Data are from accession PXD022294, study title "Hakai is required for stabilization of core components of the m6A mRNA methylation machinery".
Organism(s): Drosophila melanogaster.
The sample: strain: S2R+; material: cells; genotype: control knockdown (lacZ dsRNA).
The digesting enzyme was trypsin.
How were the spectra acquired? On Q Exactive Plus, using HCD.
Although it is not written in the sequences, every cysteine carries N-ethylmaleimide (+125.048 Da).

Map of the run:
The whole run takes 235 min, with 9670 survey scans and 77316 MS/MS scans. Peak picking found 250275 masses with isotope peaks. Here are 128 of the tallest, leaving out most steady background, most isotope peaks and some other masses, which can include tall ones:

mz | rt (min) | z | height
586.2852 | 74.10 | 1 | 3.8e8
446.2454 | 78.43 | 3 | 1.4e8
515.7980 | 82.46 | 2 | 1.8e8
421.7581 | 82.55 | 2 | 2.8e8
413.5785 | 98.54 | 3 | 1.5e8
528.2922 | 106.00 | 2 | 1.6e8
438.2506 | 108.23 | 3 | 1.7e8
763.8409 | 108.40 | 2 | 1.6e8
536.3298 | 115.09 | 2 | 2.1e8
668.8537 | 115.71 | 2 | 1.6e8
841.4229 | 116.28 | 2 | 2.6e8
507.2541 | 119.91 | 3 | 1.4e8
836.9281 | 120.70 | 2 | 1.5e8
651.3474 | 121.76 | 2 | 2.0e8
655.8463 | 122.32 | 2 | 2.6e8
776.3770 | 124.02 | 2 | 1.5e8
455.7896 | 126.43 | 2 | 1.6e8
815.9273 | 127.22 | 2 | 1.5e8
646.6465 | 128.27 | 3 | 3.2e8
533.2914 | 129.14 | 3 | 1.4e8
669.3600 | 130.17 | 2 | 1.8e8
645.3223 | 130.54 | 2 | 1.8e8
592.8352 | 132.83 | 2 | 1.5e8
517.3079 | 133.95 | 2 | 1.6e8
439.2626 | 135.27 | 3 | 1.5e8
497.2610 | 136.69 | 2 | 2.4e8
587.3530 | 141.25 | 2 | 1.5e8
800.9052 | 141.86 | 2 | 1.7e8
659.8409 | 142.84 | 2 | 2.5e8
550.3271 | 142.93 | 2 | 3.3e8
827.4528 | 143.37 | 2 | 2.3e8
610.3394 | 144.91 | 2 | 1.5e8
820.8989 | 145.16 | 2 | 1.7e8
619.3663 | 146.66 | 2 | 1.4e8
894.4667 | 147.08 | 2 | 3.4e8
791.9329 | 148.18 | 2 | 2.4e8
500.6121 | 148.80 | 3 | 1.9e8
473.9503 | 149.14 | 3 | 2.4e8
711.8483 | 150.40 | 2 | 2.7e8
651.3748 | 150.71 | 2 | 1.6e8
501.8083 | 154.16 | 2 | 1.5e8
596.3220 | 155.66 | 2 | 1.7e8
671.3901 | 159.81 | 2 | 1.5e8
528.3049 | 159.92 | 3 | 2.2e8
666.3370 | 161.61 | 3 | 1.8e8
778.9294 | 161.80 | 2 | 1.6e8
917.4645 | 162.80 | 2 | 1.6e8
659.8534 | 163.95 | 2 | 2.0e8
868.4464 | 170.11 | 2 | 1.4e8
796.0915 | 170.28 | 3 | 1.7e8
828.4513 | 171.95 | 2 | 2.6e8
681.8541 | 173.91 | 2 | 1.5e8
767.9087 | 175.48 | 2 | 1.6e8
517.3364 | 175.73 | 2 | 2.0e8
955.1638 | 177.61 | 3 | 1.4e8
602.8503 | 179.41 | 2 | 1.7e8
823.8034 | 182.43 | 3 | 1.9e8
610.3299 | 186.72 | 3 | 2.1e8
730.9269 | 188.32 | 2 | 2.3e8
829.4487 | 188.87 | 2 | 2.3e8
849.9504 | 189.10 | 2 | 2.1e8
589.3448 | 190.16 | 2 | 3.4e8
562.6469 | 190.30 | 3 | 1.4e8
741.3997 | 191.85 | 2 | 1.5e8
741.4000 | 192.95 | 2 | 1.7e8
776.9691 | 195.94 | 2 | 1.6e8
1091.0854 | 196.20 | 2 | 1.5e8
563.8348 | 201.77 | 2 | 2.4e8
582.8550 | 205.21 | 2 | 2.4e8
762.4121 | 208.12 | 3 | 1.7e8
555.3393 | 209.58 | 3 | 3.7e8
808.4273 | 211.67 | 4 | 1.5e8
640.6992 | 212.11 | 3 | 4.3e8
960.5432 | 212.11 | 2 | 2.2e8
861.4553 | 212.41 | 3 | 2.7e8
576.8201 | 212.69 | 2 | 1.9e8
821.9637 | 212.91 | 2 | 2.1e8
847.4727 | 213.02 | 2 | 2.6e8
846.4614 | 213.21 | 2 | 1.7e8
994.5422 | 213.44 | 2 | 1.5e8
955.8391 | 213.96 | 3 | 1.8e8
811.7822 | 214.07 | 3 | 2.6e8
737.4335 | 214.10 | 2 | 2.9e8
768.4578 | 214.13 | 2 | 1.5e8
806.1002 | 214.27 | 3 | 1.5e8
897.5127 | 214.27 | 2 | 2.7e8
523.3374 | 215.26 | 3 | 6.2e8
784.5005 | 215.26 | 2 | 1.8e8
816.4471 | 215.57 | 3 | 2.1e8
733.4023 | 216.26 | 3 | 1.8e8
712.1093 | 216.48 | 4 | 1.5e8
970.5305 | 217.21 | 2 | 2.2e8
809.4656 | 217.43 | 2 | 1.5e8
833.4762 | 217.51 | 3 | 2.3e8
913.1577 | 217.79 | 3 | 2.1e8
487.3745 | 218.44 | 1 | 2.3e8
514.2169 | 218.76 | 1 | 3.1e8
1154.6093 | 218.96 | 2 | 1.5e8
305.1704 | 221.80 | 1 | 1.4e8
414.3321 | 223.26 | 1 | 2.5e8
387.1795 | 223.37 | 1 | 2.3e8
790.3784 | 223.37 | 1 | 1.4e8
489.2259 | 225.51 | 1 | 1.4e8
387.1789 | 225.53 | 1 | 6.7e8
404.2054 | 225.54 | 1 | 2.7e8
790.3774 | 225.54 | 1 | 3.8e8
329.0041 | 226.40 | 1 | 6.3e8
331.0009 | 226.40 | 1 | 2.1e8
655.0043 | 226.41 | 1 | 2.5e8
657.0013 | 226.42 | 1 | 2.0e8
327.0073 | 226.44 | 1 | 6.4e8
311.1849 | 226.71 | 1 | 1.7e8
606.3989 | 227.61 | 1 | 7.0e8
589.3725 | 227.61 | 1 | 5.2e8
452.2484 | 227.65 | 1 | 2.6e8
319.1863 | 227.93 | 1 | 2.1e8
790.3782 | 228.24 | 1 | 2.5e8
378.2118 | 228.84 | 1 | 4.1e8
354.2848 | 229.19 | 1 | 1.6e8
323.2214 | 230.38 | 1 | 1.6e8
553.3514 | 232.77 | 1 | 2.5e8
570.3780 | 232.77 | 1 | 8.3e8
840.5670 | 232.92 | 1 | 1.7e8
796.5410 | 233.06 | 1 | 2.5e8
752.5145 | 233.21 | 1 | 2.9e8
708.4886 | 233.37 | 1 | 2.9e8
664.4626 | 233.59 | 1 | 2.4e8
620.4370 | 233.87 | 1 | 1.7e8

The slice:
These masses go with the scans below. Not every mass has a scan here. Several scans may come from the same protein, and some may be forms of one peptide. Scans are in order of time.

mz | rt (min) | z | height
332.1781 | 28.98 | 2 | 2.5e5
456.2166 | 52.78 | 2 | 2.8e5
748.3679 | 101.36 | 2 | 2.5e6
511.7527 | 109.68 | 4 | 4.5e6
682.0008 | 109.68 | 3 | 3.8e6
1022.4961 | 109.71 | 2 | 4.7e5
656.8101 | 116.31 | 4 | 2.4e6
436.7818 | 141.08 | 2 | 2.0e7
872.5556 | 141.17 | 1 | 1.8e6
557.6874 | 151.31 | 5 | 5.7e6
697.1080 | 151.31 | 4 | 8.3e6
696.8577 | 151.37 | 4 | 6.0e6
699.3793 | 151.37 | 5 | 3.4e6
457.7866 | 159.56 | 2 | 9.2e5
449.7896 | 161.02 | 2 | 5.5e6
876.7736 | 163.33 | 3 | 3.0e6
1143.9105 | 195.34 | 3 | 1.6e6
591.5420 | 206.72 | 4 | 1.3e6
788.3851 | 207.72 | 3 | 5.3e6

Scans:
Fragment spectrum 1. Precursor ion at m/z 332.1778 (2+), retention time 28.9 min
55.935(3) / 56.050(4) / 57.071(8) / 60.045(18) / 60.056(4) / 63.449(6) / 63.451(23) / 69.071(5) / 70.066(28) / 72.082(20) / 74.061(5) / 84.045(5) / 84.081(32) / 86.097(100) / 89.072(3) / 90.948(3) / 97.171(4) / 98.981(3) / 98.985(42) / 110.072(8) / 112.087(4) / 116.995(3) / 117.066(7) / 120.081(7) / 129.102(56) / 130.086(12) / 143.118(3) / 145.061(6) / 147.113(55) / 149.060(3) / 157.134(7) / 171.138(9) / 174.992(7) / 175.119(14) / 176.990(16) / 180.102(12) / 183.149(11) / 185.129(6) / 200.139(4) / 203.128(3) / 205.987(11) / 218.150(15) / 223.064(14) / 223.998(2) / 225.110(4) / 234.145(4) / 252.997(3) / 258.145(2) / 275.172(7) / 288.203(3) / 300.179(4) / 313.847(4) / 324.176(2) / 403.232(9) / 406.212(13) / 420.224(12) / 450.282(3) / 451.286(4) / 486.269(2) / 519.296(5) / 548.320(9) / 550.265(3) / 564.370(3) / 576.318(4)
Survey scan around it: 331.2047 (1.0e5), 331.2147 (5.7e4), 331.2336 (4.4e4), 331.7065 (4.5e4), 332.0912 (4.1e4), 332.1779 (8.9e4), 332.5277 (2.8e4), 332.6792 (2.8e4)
Best match: SGIMGAK [very high, 99%]
From: Glycogen debranching enzyme (CG9485-RB, C7LAB1)
What each peak is: 60.045 (a(1)), 84.081 (imm. K-NH3), 86.097 (imm. L/I), 117.066 (a(2)), 129.102 (y(1)-H2O), 130.086 (y(1)-NH3), 145.061 (b(2)), 147.113 (y(1)), 200.139 (y(2)-H2O), 218.150 (y(2)), 258.145 (b(3)), 275.172 (y(3)), 406.212 (y(4)), 519.296 (y(5)), 576.318 (y(6))

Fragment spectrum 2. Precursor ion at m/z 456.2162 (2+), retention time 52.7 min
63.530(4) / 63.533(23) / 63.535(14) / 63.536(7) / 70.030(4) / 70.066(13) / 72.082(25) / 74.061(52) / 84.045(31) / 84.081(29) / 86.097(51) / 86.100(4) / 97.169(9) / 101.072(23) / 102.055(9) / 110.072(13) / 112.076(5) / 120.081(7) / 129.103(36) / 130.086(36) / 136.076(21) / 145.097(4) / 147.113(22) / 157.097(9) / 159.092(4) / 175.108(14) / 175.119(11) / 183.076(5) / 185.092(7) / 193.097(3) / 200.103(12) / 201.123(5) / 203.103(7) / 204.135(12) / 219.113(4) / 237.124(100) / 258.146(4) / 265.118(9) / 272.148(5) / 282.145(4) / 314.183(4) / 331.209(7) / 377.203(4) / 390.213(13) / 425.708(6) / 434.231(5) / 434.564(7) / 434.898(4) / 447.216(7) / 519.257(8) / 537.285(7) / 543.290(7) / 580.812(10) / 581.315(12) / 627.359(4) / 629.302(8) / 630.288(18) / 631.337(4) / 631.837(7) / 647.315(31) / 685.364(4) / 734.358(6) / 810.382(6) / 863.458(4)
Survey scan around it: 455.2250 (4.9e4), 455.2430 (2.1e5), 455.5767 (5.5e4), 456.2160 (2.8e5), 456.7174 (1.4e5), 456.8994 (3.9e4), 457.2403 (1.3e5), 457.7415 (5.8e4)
Best match: TYQEWGK [very high, 99%]
From: Glycogen debranching enzyme (CG9485-RB, C7LAB1)
What each peak is: 74.061 (a(1)), 84.045 (imm. E-H2O), 84.081 (imm. K-NH3), 101.072 (imm. Q), 102.055 (imm. E), 129.103 (y(1)-H2O), 130.086 (y(1)-NH3), 136.076 (imm. Y), 147.113 (y(1)), 159.092 (imm. W), 204.135 (y(2)), 237.124 (a(2)), 265.118 (b(2)), 390.213 (y(3)), 447.216 (prec-H2O^2), 519.257 (y(4)), 629.302 (y(5)-H2O), 630.288 (y(5)-NH3), 647.315 (y(5)), 810.382 (y(6))

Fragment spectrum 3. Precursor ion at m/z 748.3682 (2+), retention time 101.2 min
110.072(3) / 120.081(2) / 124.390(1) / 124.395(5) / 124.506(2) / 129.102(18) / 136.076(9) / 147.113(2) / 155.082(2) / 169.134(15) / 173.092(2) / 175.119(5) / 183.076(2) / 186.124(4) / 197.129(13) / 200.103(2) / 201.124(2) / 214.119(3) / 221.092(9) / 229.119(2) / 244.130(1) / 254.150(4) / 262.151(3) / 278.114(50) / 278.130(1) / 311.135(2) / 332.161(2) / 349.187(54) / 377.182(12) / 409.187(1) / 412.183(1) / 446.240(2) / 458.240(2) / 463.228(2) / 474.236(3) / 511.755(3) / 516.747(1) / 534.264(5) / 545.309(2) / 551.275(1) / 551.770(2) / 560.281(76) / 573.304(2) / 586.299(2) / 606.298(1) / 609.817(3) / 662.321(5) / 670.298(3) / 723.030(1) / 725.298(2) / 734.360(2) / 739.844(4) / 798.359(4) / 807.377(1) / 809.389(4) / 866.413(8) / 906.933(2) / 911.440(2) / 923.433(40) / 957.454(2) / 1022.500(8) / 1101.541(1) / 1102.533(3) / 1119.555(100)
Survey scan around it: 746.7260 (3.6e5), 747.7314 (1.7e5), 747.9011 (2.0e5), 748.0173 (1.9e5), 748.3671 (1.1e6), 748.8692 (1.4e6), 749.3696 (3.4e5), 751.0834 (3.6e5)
Best match: YGGVPVGGFQANSSR [very high, 99%]
From: Glycogen debranching enzyme (CG9485-RB, C7LAB1)
What each peak is: 120.081 (imm. F), 136.076 (imm. Y), 169.134 (int(VP-CO)), 175.119 (y(1)), 197.129 (int(VP)), 200.103 (int(QA)), 214.119 (int(GGV)), 221.092 (b(2)), 254.150 (int(GVP)), 262.151 (y(2)), 278.114 (b(3)), 332.161 (y(3)-NH3), 349.187 (y(3)), 377.182 (b(4)), 446.240 (a(5)), 458.240 (int(PVGGF)), 463.228 (y(4)), 474.236 (b(5)), 511.755 (y(10)^2), 534.264 (y(5)), 545.309 (a(6)), 551.275 (y(11)-H2O^2), 551.770 (y(11)-NH3^2), 560.281 (y(11)^2), 573.304 (b(6)), 586.299 (int(PVGGFQ)), 609.817 (y(12)^2), 662.321 (y(6)), 809.389 (y(7)), 866.413 (y(8)), 923.433 (y(9)), 1022.500 (y(10)), 1101.541 (y(11)-H2O), 1102.533 (y(11)-NH3), 1119.555 (y(11))

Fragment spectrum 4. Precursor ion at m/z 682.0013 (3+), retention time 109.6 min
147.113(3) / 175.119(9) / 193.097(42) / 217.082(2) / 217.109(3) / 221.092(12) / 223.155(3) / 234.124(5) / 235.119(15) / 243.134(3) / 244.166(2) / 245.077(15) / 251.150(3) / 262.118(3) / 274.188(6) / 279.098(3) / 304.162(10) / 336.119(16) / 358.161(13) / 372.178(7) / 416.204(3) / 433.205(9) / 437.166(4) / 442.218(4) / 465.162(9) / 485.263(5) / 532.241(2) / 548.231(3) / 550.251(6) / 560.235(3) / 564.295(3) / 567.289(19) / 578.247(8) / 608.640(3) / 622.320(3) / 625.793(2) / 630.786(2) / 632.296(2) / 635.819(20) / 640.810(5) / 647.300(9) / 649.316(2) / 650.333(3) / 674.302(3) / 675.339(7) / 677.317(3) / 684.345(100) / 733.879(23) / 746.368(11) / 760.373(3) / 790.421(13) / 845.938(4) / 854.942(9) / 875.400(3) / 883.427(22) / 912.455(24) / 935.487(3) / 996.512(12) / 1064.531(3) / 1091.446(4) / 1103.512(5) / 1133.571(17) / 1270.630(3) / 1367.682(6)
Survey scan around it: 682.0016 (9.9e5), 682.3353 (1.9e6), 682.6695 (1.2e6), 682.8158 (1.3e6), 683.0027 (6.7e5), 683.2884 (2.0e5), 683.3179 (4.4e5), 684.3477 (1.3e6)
Best match: GYDELVPHHIHVVDEER [very high, 99%]
From: Glycogen debranching enzyme (CG9485-RB, C7LAB1)
What each peak is: 175.119 (y(1)), 193.097 (a(2)), 217.082 (int(DE-CO)), 217.109 (y(3)^2), 221.092 (b(2)), 223.155 (int(HI-CO)), 235.119 (int(PH)), 243.134 (int(EL)), 245.077 (int(DE)), 251.150 (int(HI)), 279.098 (int(YD)), 304.162 (y(2)), 336.119 (b(3)), 358.161 (int(DEL)), 372.178 (int(PHH)), 433.205 (y(3)), 437.166 (a(4)), 442.218 (y(7)^2), 465.162 (b(4)), 485.263 (int(PHHI)), 548.231 (y(4)), 550.251 (a(5)), 560.235 (b(5)-H2O), 567.289 (y(9)^2), 578.247 (b(5)), 608.640 (y(15)^3), 622.320 (int(PHHIH)), 635.819 (y(10)^2), 640.810 (b(11)-H2O^2), 647.300 (y(5)), 649.316 (a(6)), 675.339 (y(11)-H2O^2), 677.317 (b(6)), 684.345 (y(11)^2), 733.879 (y(12)^2), 746.368 (y(6)), 790.421 (y(13)^2), 845.938 (y(14)-H2O^2), 854.942 (y(14)^2), 883.427 (y(7)), 912.455 (y(15)^2), 996.512 (y(8)), 1133.571 (y(9)), 1270.630 (y(10)), 1367.682 (y(11))

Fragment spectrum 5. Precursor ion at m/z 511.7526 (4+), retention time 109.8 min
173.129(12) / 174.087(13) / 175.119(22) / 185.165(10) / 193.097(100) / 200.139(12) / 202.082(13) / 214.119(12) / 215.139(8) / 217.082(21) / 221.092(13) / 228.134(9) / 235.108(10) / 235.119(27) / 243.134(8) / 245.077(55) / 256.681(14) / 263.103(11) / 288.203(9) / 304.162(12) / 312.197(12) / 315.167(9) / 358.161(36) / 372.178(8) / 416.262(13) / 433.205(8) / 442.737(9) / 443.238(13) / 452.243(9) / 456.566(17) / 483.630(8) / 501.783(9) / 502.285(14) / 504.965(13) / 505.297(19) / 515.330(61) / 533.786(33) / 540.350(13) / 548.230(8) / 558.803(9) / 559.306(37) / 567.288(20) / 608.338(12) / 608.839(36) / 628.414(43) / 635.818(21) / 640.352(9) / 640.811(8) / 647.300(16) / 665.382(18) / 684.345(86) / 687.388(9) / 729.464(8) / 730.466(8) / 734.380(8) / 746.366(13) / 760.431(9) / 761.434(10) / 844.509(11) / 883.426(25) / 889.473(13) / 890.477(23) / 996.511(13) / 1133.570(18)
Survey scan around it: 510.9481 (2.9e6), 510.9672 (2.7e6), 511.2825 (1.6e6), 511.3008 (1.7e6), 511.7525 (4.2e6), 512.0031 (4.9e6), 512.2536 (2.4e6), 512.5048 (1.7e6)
Same neutral mass as scan 4, in a different charge state and at about the same time. The peaks in common include that scan's y(5), y(6), y(7), y(8), y(9), y(9)^2, y(10)^2 and y(11)^2.
Best match: GYDELVPHHIHVVDEER [very high, 99%]
From: Glycogen debranching enzyme (CG9485-RB, C7LAB1)
What each peak is: 175.119 (y(1)), 193.097 (a(2)), 221.092 (b(2)), 304.162 (y(2)), 358.161 (int(DEL)), 372.178 (int(PHH)), 433.205 (y(3)), 456.566 (y(11)^3), 548.230 (y(4)), 567.288 (y(9)^2), 635.818 (y(10)^2), 640.811 (b(11)-H2O^2), 647.300 (y(5)), 684.345 (y(11)^2), 746.366 (y(6)), 883.426 (y(7)), 996.511 (y(8)), 1133.570 (y(9))

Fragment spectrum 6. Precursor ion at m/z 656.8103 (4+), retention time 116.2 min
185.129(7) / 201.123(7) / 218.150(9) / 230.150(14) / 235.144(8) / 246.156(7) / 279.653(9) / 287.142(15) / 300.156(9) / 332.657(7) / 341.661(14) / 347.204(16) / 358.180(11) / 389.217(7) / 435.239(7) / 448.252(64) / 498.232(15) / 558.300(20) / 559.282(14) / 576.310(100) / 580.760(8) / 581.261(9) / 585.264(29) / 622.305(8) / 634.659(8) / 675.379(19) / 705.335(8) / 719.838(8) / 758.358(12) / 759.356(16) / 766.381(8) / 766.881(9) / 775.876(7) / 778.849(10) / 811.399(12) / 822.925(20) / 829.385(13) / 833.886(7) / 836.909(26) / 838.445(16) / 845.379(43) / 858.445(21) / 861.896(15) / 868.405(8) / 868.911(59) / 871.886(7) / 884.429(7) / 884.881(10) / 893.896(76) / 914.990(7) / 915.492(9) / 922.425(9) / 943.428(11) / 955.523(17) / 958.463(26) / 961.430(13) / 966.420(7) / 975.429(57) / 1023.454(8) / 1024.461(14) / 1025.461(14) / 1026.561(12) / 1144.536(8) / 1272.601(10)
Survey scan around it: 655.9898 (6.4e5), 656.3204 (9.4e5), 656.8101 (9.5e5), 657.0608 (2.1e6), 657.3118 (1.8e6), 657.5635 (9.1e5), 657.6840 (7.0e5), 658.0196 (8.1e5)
Best match: RPEDSPYLWQHM[+15.9949]TEYVQTTAR [very high, 99%]
From: Glycogen debranching enzyme (CG9485-RB, C7LAB1)
What each peak is: 246.156 (y(2)), 279.653 (y(5)-H2O^2), 332.657 (b(6)-H2O^2), 341.661 (b(6)^2), 347.204 (y(3)), 448.252 (y(4)), 498.232 (b(4)), 558.300 (y(5)-H2O), 559.282 (y(5)-NH3), 576.310 (y(5)), 585.264 (b(5)), 675.379 (y(6)), 705.335 (b(11)^2), 778.849 (b(12)^2), 833.886 (y(13)^2), 838.445 (y(7)), 845.379 (b(7)), 893.896 (b(14)^2), 958.463 (b(8)), 966.420 (b(15)-H2O^2), 975.429 (b(15)^2), 1144.536 (b(9)), 1272.601 (b(10))

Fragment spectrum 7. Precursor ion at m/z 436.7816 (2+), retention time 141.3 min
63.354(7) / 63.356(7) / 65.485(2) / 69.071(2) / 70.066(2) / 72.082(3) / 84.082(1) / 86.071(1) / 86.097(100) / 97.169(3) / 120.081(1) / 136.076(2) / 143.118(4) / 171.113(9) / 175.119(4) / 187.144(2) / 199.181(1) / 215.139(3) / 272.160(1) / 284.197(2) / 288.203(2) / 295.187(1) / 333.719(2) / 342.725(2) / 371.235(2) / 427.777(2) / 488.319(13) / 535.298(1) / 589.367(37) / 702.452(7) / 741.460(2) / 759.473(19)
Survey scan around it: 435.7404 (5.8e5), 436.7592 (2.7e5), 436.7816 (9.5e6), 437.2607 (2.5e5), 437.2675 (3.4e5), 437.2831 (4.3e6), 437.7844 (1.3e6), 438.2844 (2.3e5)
Best match: LGITSLIR [very high, 99%]
From: Glycogen debranching enzyme (CG9485-RB, C7LAB1)
What each peak is: 86.097 (imm. L/I), 143.118 (a(2)), 171.113 (b(2)), 175.119 (y(1)), 187.144 (int(IT-CO)), 215.139 (int(IT)), 272.160 (int(GIT)), 284.197 (b(3)), 288.203 (y(2)), 295.187 (y(5)^2), 342.725 (y(6)-H2O^2), 371.235 (y(7)-H2O^2), 427.777 (prec-H2O^2), 488.319 (y(4)), 589.367 (y(5)), 702.452 (y(6)), 741.460 (y(7)-H2O), 759.473 (y(7))

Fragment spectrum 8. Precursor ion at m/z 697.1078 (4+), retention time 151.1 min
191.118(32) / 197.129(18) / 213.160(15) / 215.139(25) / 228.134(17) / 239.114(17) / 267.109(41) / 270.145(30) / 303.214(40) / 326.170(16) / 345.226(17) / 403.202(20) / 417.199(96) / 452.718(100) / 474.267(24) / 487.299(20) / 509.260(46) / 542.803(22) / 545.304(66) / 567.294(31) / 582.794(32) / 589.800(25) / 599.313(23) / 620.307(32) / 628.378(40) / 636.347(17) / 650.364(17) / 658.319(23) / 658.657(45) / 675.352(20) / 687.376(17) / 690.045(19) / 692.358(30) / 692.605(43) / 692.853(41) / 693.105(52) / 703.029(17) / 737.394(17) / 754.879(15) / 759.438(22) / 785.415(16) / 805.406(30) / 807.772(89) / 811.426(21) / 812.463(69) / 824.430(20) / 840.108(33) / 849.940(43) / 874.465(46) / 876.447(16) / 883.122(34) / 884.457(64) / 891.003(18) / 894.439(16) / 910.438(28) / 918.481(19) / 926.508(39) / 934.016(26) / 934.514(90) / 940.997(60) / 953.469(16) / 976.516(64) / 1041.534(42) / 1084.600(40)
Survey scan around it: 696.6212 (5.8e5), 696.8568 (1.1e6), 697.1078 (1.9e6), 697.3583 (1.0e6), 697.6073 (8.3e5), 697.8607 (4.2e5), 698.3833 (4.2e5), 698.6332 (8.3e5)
Best match: HEATSVAHALFLDLTHDNPSPVEKR as its M+1 isotope [very high, 99%]
From: Glycogen debranching enzyme (CG9485-RB, C7LAB1)
What each peak is: 197.129 (int(PV)), 215.139 (int(LT)), 239.114 (a(2)), 267.109 (b(2)), 303.214 (y(2)), 326.170 (int(PVE)), 417.199 (b(8)^2), 452.718 (b(9)^2), 509.260 (b(10)^2), 582.794 (b(11)^2), 589.800 (y(10)^2), 620.307 (b(17)^3), 628.378 (y(5)), 658.319 (b(18)^3), 658.657 (b(18)^3 iso1), 692.358 (prec-H2O^4), 692.605 (prec-NH3^4), 692.853 (prec-NH3^4 iso1), 693.105 (prec-NH3^4 iso2), 812.463 (y(7)), 840.108 (y(23)^3), 883.122 (y(24)^3), 884.457 (y(15)^2), 926.508 (y(8)), 940.997 (y(16)^2), 976.516 (y(17)^2), 1041.534 (y(9))

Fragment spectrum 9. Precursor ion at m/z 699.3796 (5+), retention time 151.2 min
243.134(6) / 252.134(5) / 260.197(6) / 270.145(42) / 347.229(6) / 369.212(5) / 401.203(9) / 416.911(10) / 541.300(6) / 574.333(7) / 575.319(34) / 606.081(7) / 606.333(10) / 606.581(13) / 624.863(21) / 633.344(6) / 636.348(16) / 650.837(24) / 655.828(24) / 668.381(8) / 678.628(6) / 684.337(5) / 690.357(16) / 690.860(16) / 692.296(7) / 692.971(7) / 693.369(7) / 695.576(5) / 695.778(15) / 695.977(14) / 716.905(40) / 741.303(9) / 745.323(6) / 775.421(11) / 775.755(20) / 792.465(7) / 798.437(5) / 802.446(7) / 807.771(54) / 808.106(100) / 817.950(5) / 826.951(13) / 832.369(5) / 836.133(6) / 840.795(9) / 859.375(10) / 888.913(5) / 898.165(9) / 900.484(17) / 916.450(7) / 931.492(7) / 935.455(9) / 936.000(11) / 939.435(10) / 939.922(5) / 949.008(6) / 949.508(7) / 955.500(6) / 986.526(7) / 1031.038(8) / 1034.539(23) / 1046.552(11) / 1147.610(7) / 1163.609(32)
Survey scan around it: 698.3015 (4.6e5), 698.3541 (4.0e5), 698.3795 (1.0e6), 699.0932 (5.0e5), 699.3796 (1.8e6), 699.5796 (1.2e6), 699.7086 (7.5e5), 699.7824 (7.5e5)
Best match: HSPITHQSVILVAHTAFGYPSPNAGPTGIRPLR as its M+1 isotope [high, 90%]
From: Glycogen debranching enzyme (CG9485-RB, C7LAB1)
What each peak is: 369.212 (int(PTGI)), 401.203 (b(7)^2), 416.911 (y(12)^3), 541.300 (b(15)^3), 624.863 (y(12)^2), 668.381 (y(13)^2), 695.576 (prec-H2O^5), 695.778 (prec-NH3^5), 695.977 (prec-NH3^5 iso1), 716.905 (y(14)^2), 798.437 (y(15)^2), 802.446 (b(15)-H2O^2), 817.950 (y(16)-H2O^2), 826.951 (y(16)^2), 900.484 (y(17)^2), 936.000 (y(18)^2), 949.008 (b(18)^2), 949.508 (b(18)^2 iso1), 986.526 (y(19)^2)

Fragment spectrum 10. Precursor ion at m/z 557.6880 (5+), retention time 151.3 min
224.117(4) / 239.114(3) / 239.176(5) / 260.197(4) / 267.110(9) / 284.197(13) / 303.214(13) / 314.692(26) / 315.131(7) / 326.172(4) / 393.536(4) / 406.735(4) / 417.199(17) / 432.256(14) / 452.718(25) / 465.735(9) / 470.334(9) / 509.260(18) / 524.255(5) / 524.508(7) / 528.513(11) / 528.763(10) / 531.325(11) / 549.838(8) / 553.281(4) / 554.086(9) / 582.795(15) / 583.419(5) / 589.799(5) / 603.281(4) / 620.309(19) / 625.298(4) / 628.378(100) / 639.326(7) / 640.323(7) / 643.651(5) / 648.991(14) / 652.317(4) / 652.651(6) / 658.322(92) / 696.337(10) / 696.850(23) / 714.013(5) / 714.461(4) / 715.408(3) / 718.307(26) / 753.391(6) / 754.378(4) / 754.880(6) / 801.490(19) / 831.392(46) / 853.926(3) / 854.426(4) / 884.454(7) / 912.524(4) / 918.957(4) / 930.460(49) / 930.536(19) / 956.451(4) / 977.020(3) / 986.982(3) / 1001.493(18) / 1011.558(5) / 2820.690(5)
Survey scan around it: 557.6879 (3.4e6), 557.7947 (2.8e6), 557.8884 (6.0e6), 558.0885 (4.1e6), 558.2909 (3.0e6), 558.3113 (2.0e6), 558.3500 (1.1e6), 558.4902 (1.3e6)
Best match: HEATSVAHALFLDLTHDNPSPVEKR [very high, 99%]
From: Glycogen debranching enzyme (CG9485-RB, C7LAB1)
What each peak is: 239.114 (a(2)), 267.110 (b(2)), 303.214 (y(2)), 314.692 (y(5)^2), 326.172 (int(PVE)), 393.536 (y(10)^3), 406.735 (y(7)^2), 417.199 (b(8)^2), 432.256 (y(3)), 452.718 (b(9)^2), 509.260 (b(10)^2), 531.325 (y(4)), 554.086 (prec-H2O^5), 582.795 (b(11)^2), 589.799 (y(10)^2), 620.309 (b(17)^3), 625.298 (b(6)), 628.378 (y(5)), 640.323 (y(11)^2), 658.322 (b(18)^3), 696.337 (b(7)), 696.850 (b(13)^2), 715.408 (y(6)), 753.391 (b(14)^2), 754.378 (y(13)^2), 754.880 (y(13)^2 iso1), 884.454 (y(15)^2), 986.982 (b(18)^2)

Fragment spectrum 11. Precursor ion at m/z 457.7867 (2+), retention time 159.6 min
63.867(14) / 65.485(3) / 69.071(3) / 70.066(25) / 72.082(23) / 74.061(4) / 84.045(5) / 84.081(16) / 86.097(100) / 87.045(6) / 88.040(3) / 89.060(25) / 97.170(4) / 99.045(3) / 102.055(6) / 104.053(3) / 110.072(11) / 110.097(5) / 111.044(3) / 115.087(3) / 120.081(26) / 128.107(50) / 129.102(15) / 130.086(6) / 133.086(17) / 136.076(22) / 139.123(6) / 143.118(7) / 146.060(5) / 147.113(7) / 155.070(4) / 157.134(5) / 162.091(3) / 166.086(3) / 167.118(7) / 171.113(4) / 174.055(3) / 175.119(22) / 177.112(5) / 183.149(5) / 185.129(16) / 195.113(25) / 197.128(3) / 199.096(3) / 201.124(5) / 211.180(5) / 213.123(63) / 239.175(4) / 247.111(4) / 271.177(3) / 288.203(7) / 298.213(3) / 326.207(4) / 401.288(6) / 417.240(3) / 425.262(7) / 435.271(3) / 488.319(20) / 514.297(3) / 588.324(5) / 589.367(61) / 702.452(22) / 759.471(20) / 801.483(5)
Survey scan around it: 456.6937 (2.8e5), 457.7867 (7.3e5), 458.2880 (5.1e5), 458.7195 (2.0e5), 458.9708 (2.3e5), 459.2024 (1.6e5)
Compared with scan 7, this peptide measures about 42.01 Da heavier. Recurring here: scan 7's y(1), y(2), y(4), y(5), y(6) and y(7). Shifted by that mass: that scan's b(2) to 213.123, b(3) to 326.207.
Best match: [+42.0106]-LGITSLIR [high, 85%]
From: Glycogen debranching enzyme (CG9485-RB, C7LAB1)
What each peak is: 74.061 (imm. T), 86.097 (imm. L/I), 128.107 (a(1)), 143.118 (int(GI-CO)), 171.113 (int(GI)), 175.119 (y(1)), 185.129 (a(2)), 195.113 (b(2)-H2O), 201.124 (int(SL)), 213.123 (b(2)), 271.177 (y(2)-NH3), 288.203 (y(2)), 298.213 (a(3)), 326.207 (b(3)), 401.288 (y(3)), 488.319 (y(4)), 589.367 (y(5)), 702.452 (y(6)), 759.471 (y(7))

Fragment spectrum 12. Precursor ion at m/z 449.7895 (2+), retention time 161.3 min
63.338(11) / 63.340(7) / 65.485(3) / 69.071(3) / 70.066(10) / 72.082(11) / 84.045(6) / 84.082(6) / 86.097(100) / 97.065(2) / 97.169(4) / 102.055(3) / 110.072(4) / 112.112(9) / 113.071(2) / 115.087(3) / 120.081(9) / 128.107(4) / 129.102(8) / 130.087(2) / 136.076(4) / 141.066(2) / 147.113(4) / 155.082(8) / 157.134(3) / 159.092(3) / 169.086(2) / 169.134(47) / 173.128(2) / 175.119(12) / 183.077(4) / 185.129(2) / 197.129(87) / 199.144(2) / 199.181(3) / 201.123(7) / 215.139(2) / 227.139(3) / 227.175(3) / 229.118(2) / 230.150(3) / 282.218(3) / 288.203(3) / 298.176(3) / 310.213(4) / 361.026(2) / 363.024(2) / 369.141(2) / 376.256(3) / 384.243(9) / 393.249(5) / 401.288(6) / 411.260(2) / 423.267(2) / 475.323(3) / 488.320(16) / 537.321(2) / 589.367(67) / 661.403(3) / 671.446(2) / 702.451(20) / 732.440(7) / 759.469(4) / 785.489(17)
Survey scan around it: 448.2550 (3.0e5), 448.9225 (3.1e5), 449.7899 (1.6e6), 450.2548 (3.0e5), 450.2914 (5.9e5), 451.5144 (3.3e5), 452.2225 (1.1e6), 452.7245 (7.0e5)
Against scan 7, this peptide measures about 26.02 Da heavier. The peaks in common include that scan's y(1), y(2), y(4), y(5), y(6) and y(7). Moved by the same mass: scan 7's b(2) to 197.129, b(3) to 310.213.
Best match: [+26.0157]-LGITSLIR [moderate, 75%]
From: Glycogen debranching enzyme (CG9485-RB, C7LAB1), if the peptide is right
What each peak is: 86.097 (imm. L/I), 112.112 (a(1)), 169.134 (a(2)), 173.128 (int(SL-CO)), 175.119 (y(1)), 197.129 (b(2)), 199.181 (int(LI-CO)), 201.123 (int(SL)), 215.139 (int(IT)), 227.175 (int(LI)), 282.218 (a(3)), 288.203 (y(2)), 310.213 (b(3)), 393.249 (b(4)-H2O), 401.288 (y(3)), 411.260 (b(4)), 488.320 (y(4)), 589.367 (y(5)), 702.451 (y(6)), 759.469 (y(7))

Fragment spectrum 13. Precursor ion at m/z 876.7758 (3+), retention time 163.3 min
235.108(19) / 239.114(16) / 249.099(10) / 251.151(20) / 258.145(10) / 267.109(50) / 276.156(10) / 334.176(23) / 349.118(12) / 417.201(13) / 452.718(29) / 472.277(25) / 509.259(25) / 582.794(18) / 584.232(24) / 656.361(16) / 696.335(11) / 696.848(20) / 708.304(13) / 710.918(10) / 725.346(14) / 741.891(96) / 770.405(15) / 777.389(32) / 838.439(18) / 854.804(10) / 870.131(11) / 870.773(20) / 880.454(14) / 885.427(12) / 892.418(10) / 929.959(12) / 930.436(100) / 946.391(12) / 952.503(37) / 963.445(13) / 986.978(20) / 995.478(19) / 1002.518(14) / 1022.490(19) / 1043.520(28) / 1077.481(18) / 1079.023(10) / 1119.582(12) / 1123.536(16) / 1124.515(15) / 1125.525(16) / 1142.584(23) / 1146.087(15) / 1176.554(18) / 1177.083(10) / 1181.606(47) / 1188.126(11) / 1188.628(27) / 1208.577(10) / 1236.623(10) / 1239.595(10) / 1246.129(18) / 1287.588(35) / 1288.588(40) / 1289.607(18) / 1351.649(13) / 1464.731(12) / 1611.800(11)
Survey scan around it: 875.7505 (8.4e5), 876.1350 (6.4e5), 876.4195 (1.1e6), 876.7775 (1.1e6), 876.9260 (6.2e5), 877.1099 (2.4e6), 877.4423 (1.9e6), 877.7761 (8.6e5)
Relative to scan 10, this peptide measures about 156.10 Da lighter. Shared peaks include that scan's b(2), b(7), b(8)^2, b(9)^2, b(10)^2, b(11)^2, b(13)^2 and b(18)^2. Moved by the same mass: scan 10's y(3) to 276.156 (y(2) here), y(5) to 472.277 (y(4) here).
Best match: HEATSVAHALFLDLTHDNPSPVEK [very high, 99%]
From: Glycogen debranching enzyme (CG9485-RB, C7LAB1)
What each peak is: 239.114 (a(2)), 249.099 (b(2)-H2O), 258.145 (y(2)-H2O), 267.109 (b(2)), 276.156 (y(2)), 417.201 (b(8)^2), 452.718 (b(9)^2), 472.277 (y(4)), 509.259 (b(10)^2), 582.794 (b(11)^2), 656.361 (y(6)), 696.335 (b(7)), 696.848 (b(13)^2), 770.405 (y(7)), 870.773 (prec-H2O^3), 885.427 (y(8)), 929.959 (b(17)^2), 986.978 (b(18)^2), 1002.518 (y(18)^2), 1022.490 (y(9)), 1079.023 (b(20)^2), 1123.536 (y(10)), 1146.087 (y(21)^2), 1177.083 (b(22)^2), 1181.606 (y(22)^2), 1236.623 (y(11)), 1246.129 (y(23)^2), 1351.649 (y(12)), 1464.731 (y(13)), 1611.800 (y(14))

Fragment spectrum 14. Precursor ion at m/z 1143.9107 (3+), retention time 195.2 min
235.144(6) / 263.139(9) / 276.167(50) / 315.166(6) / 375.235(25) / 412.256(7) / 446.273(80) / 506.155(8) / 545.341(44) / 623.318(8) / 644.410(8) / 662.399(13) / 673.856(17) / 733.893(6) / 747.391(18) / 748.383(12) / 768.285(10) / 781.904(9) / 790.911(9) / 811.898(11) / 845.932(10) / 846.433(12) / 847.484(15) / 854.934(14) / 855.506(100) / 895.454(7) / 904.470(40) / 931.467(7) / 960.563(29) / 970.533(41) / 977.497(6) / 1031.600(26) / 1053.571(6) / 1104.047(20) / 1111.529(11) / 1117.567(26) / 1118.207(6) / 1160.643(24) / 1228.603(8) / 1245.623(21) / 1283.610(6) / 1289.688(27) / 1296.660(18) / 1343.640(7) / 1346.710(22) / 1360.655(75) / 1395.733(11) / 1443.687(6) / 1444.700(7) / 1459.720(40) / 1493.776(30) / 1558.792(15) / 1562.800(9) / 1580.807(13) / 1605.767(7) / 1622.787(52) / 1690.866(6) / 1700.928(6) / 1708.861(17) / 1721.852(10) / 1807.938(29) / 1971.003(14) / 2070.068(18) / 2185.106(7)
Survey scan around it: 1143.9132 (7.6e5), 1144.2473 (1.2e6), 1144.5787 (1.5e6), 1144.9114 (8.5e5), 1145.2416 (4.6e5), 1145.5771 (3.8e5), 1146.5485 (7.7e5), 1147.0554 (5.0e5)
Best match: ALNLLHGQLAEEGFSQVYVDQM[+15.9949]DPNVVAVTR [very high, 99%]
From: Glycogen debranching enzyme (CG9485-RB, C7LAB1)
What each peak is: 235.144 (int(VY-CO)), 263.139 (int(VY)), 276.167 (y(2)), 315.166 (int(SQV)), 375.235 (y(3)), 412.256 (b(4)), 446.273 (y(4)), 506.155 (int(DQM[+15.9949]D)), 545.341 (y(5)), 623.318 (y(11)^2), 644.410 (y(6)), 662.399 (b(6)), 673.856 (b(13)^2), 747.391 (b(14)^2), 781.904 (b(15)-H2O^2), 790.911 (b(15)^2), 811.898 (y(14)^2), 845.932 (b(16)-H2O^2), 846.433 (b(16)-H2O^2 iso1), 847.484 (b(8)), 854.934 (b(16)^2), 855.506 (y(8)), 904.470 (b(17)^2), 960.563 (b(9)), 970.533 (y(9)), 977.497 (b(18)-NH3^2), 1031.600 (b(10)), 1053.571 (y(10)-CH4SO), 1117.567 (y(10)), 1160.643 (b(11)), 1228.603 (y(11)-NH3), 1245.623 (y(11)), 1283.610 (y(23)-NH3^2), 1289.688 (b(12)), 1296.660 (y(12)-CH4SO), 1346.710 (b(13)), 1360.655 (y(12)), 1459.720 (y(13)), 1493.776 (b(14)), 1558.792 (y(14)-CH4SO), 1562.800 (b(15)-H2O), 1580.807 (b(15)), 1605.767 (y(14)-NH3), 1622.787 (y(14)), 1690.866 (b(16)-H2O), 1708.861 (b(16)), 1721.852 (y(15)), 1807.938 (b(17)), 1971.003 (b(18)), 2070.068 (b(19)), 2185.106 (b(20))

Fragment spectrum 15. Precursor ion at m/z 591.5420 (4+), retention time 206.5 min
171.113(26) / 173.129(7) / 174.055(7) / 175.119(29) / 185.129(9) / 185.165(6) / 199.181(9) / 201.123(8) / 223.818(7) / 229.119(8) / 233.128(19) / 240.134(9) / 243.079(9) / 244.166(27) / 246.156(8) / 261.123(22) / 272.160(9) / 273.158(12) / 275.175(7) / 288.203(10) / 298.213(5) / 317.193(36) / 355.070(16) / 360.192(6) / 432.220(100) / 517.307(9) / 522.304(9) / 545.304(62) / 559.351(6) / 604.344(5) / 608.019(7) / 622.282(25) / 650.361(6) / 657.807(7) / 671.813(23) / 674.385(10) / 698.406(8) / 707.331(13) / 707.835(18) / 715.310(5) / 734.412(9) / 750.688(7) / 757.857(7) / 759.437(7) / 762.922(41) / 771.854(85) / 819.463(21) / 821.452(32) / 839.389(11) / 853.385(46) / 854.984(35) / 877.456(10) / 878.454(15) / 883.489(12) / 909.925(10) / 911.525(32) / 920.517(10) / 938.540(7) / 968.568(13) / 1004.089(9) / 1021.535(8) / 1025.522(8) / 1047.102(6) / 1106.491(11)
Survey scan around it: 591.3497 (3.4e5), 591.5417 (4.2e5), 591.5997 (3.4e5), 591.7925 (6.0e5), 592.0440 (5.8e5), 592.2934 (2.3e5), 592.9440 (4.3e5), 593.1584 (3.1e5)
Best match: LDNCHSTPLHVAEYLLDAAR [very high, 99%]
From: Glycogen debranching enzyme (CG9485-RB, C7LAB1)
What each peak is: 171.113 (int(VA)), 175.119 (y(1)), 201.123 (a(2)), 229.119 (b(2)), 246.156 (y(2)), 273.158 (y(5)^2), 317.193 (y(3)), 432.220 (y(4)), 545.304 (y(5)), 622.282 (b(10)^2), 671.813 (b(11)^2), 707.331 (b(12)^2), 707.835 (b(12)^2 iso1), 750.688 (y(19)^3), 771.854 (b(13)^2), 821.452 (y(7)), 853.385 (b(14)^2), 909.925 (b(15)^2), 1021.535 (y(9)), 1106.491 (b(9))

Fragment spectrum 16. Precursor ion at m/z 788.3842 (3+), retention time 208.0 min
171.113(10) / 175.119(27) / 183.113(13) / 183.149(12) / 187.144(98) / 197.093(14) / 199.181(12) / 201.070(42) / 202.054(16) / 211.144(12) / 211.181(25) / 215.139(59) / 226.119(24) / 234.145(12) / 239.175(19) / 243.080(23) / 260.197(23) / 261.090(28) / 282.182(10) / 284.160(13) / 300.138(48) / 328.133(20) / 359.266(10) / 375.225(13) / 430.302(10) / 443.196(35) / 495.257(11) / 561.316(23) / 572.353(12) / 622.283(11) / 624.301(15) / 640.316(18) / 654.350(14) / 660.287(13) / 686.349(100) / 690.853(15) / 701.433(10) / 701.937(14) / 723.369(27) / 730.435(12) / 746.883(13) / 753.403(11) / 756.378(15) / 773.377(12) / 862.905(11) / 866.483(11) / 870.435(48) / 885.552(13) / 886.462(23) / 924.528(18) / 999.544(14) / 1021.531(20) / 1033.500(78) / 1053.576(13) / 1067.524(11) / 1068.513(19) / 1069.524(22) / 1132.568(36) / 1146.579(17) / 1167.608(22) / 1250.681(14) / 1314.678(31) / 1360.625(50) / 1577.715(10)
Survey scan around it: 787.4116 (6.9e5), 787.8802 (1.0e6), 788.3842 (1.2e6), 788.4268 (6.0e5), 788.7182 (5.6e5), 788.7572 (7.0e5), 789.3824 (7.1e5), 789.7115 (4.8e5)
The same neutral mass as scan 15, in a different charge state. Recurring here: that scan's b(10)^2, y(1) and y(9).
Best match: LDNCHSTPLHVAEYLLDAAR [low, 60%]
From: Glycogen debranching enzyme (CG9485-RB, C7LAB1), if the peptide is right
What each peak is: 175.119 (y(1)), 622.283 (b(10)^2), 1021.531 (y(9))
Likely interfering peptide: TLCVYFVENFSK, charge 2, m/z 787.88; its peaks: 215.139 (b(2)), 234.145 (y(2)), 443.196 (b(3)), 495.257 (y(4)), 624.301 (y(5)), 723.369 (y(6)), 870.435 (y(7)), 1033.500 (y(8)), 1132.568 (y(9)), 1360.625 (y(10))

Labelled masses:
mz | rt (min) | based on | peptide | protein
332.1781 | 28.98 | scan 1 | SGIMGAK | Glycogen debranching enzyme (C7LAB1)
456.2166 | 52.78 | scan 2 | TYQEWGK | Glycogen debranching enzyme (C7LAB1)
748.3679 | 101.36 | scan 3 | YGGVPVGGFQANSSR | Glycogen debranching enzyme (C7LAB1)
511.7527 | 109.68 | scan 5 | GYDELVPHHIHVVDEER | Glycogen debranching enzyme (C7LAB1)
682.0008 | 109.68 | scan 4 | GYDELVPHHIHVVDEER | Glycogen debranching enzyme (C7LAB1)
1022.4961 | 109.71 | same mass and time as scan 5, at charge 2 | GYDELVPHHIHVVDEER | Glycogen debranching enzyme (C7LAB1)
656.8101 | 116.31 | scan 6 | RPEDSPYLWQHM[+15.9949]TEYVQTTAR | Glycogen debranching enzyme (C7LAB1)
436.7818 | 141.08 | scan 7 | LGITSLIR | Glycogen debranching enzyme (C7LAB1)
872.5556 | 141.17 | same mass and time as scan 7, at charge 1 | LGITSLIR | Glycogen debranching enzyme (C7LAB1)
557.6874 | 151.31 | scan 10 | HEATSVAHALFLDLTHDNPSPVEKR | Glycogen debranching enzyme (C7LAB1)
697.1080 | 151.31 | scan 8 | HEATSVAHALFLDLTHDNPSPVEKR as its M+1 isotope | Glycogen debranching enzyme (C7LAB1)
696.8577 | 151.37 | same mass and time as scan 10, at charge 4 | HEATSVAHALFLDLTHDNPSPVEKR | Glycogen debranching enzyme (C7LAB1)
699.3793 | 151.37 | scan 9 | HSPITHQSVILVAHTAFGYPSPNAGPTGIRPLR as its M+1 isotope | Glycogen debranching enzyme (C7LAB1)
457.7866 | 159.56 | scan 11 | [+42.0106]-LGITSLIR | Glycogen debranching enzyme (C7LAB1)
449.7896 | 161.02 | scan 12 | [+26.0157]-LGITSLIR (uncertain) | Glycogen debranching enzyme (C7LAB1), if the peptide is right
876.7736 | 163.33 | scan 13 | HEATSVAHALFLDLTHDNPSPVEK | Glycogen debranching enzyme (C7LAB1)
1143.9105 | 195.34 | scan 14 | ALNLLHGQLAEEGFSQVYVDQM[+15.9949]DPNVVAVTR | Glycogen debranching enzyme (C7LAB1)
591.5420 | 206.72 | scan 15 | LDNCHSTPLHVAEYLLDAAR | Glycogen debranching enzyme (C7LAB1)
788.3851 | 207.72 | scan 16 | LDNCHSTPLHVAEYLLDAAR (uncertain) | Glycogen debranching enzyme (C7LAB1), if the peptide is right

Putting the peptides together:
- Scans 1, 2, 3, 4, 5, 6, 7, 8, 9, 10, 11, 13, 14 and 15: 11 peptides of Glycogen debranching enzyme (CG9485-RB, C7LAB1). These scans cover residues 630-650, 657-676, 703-710, 728-767, 791-814, 820-826 and 828-891 of its 1640 residues. Scans 12 and 16 may belong here too.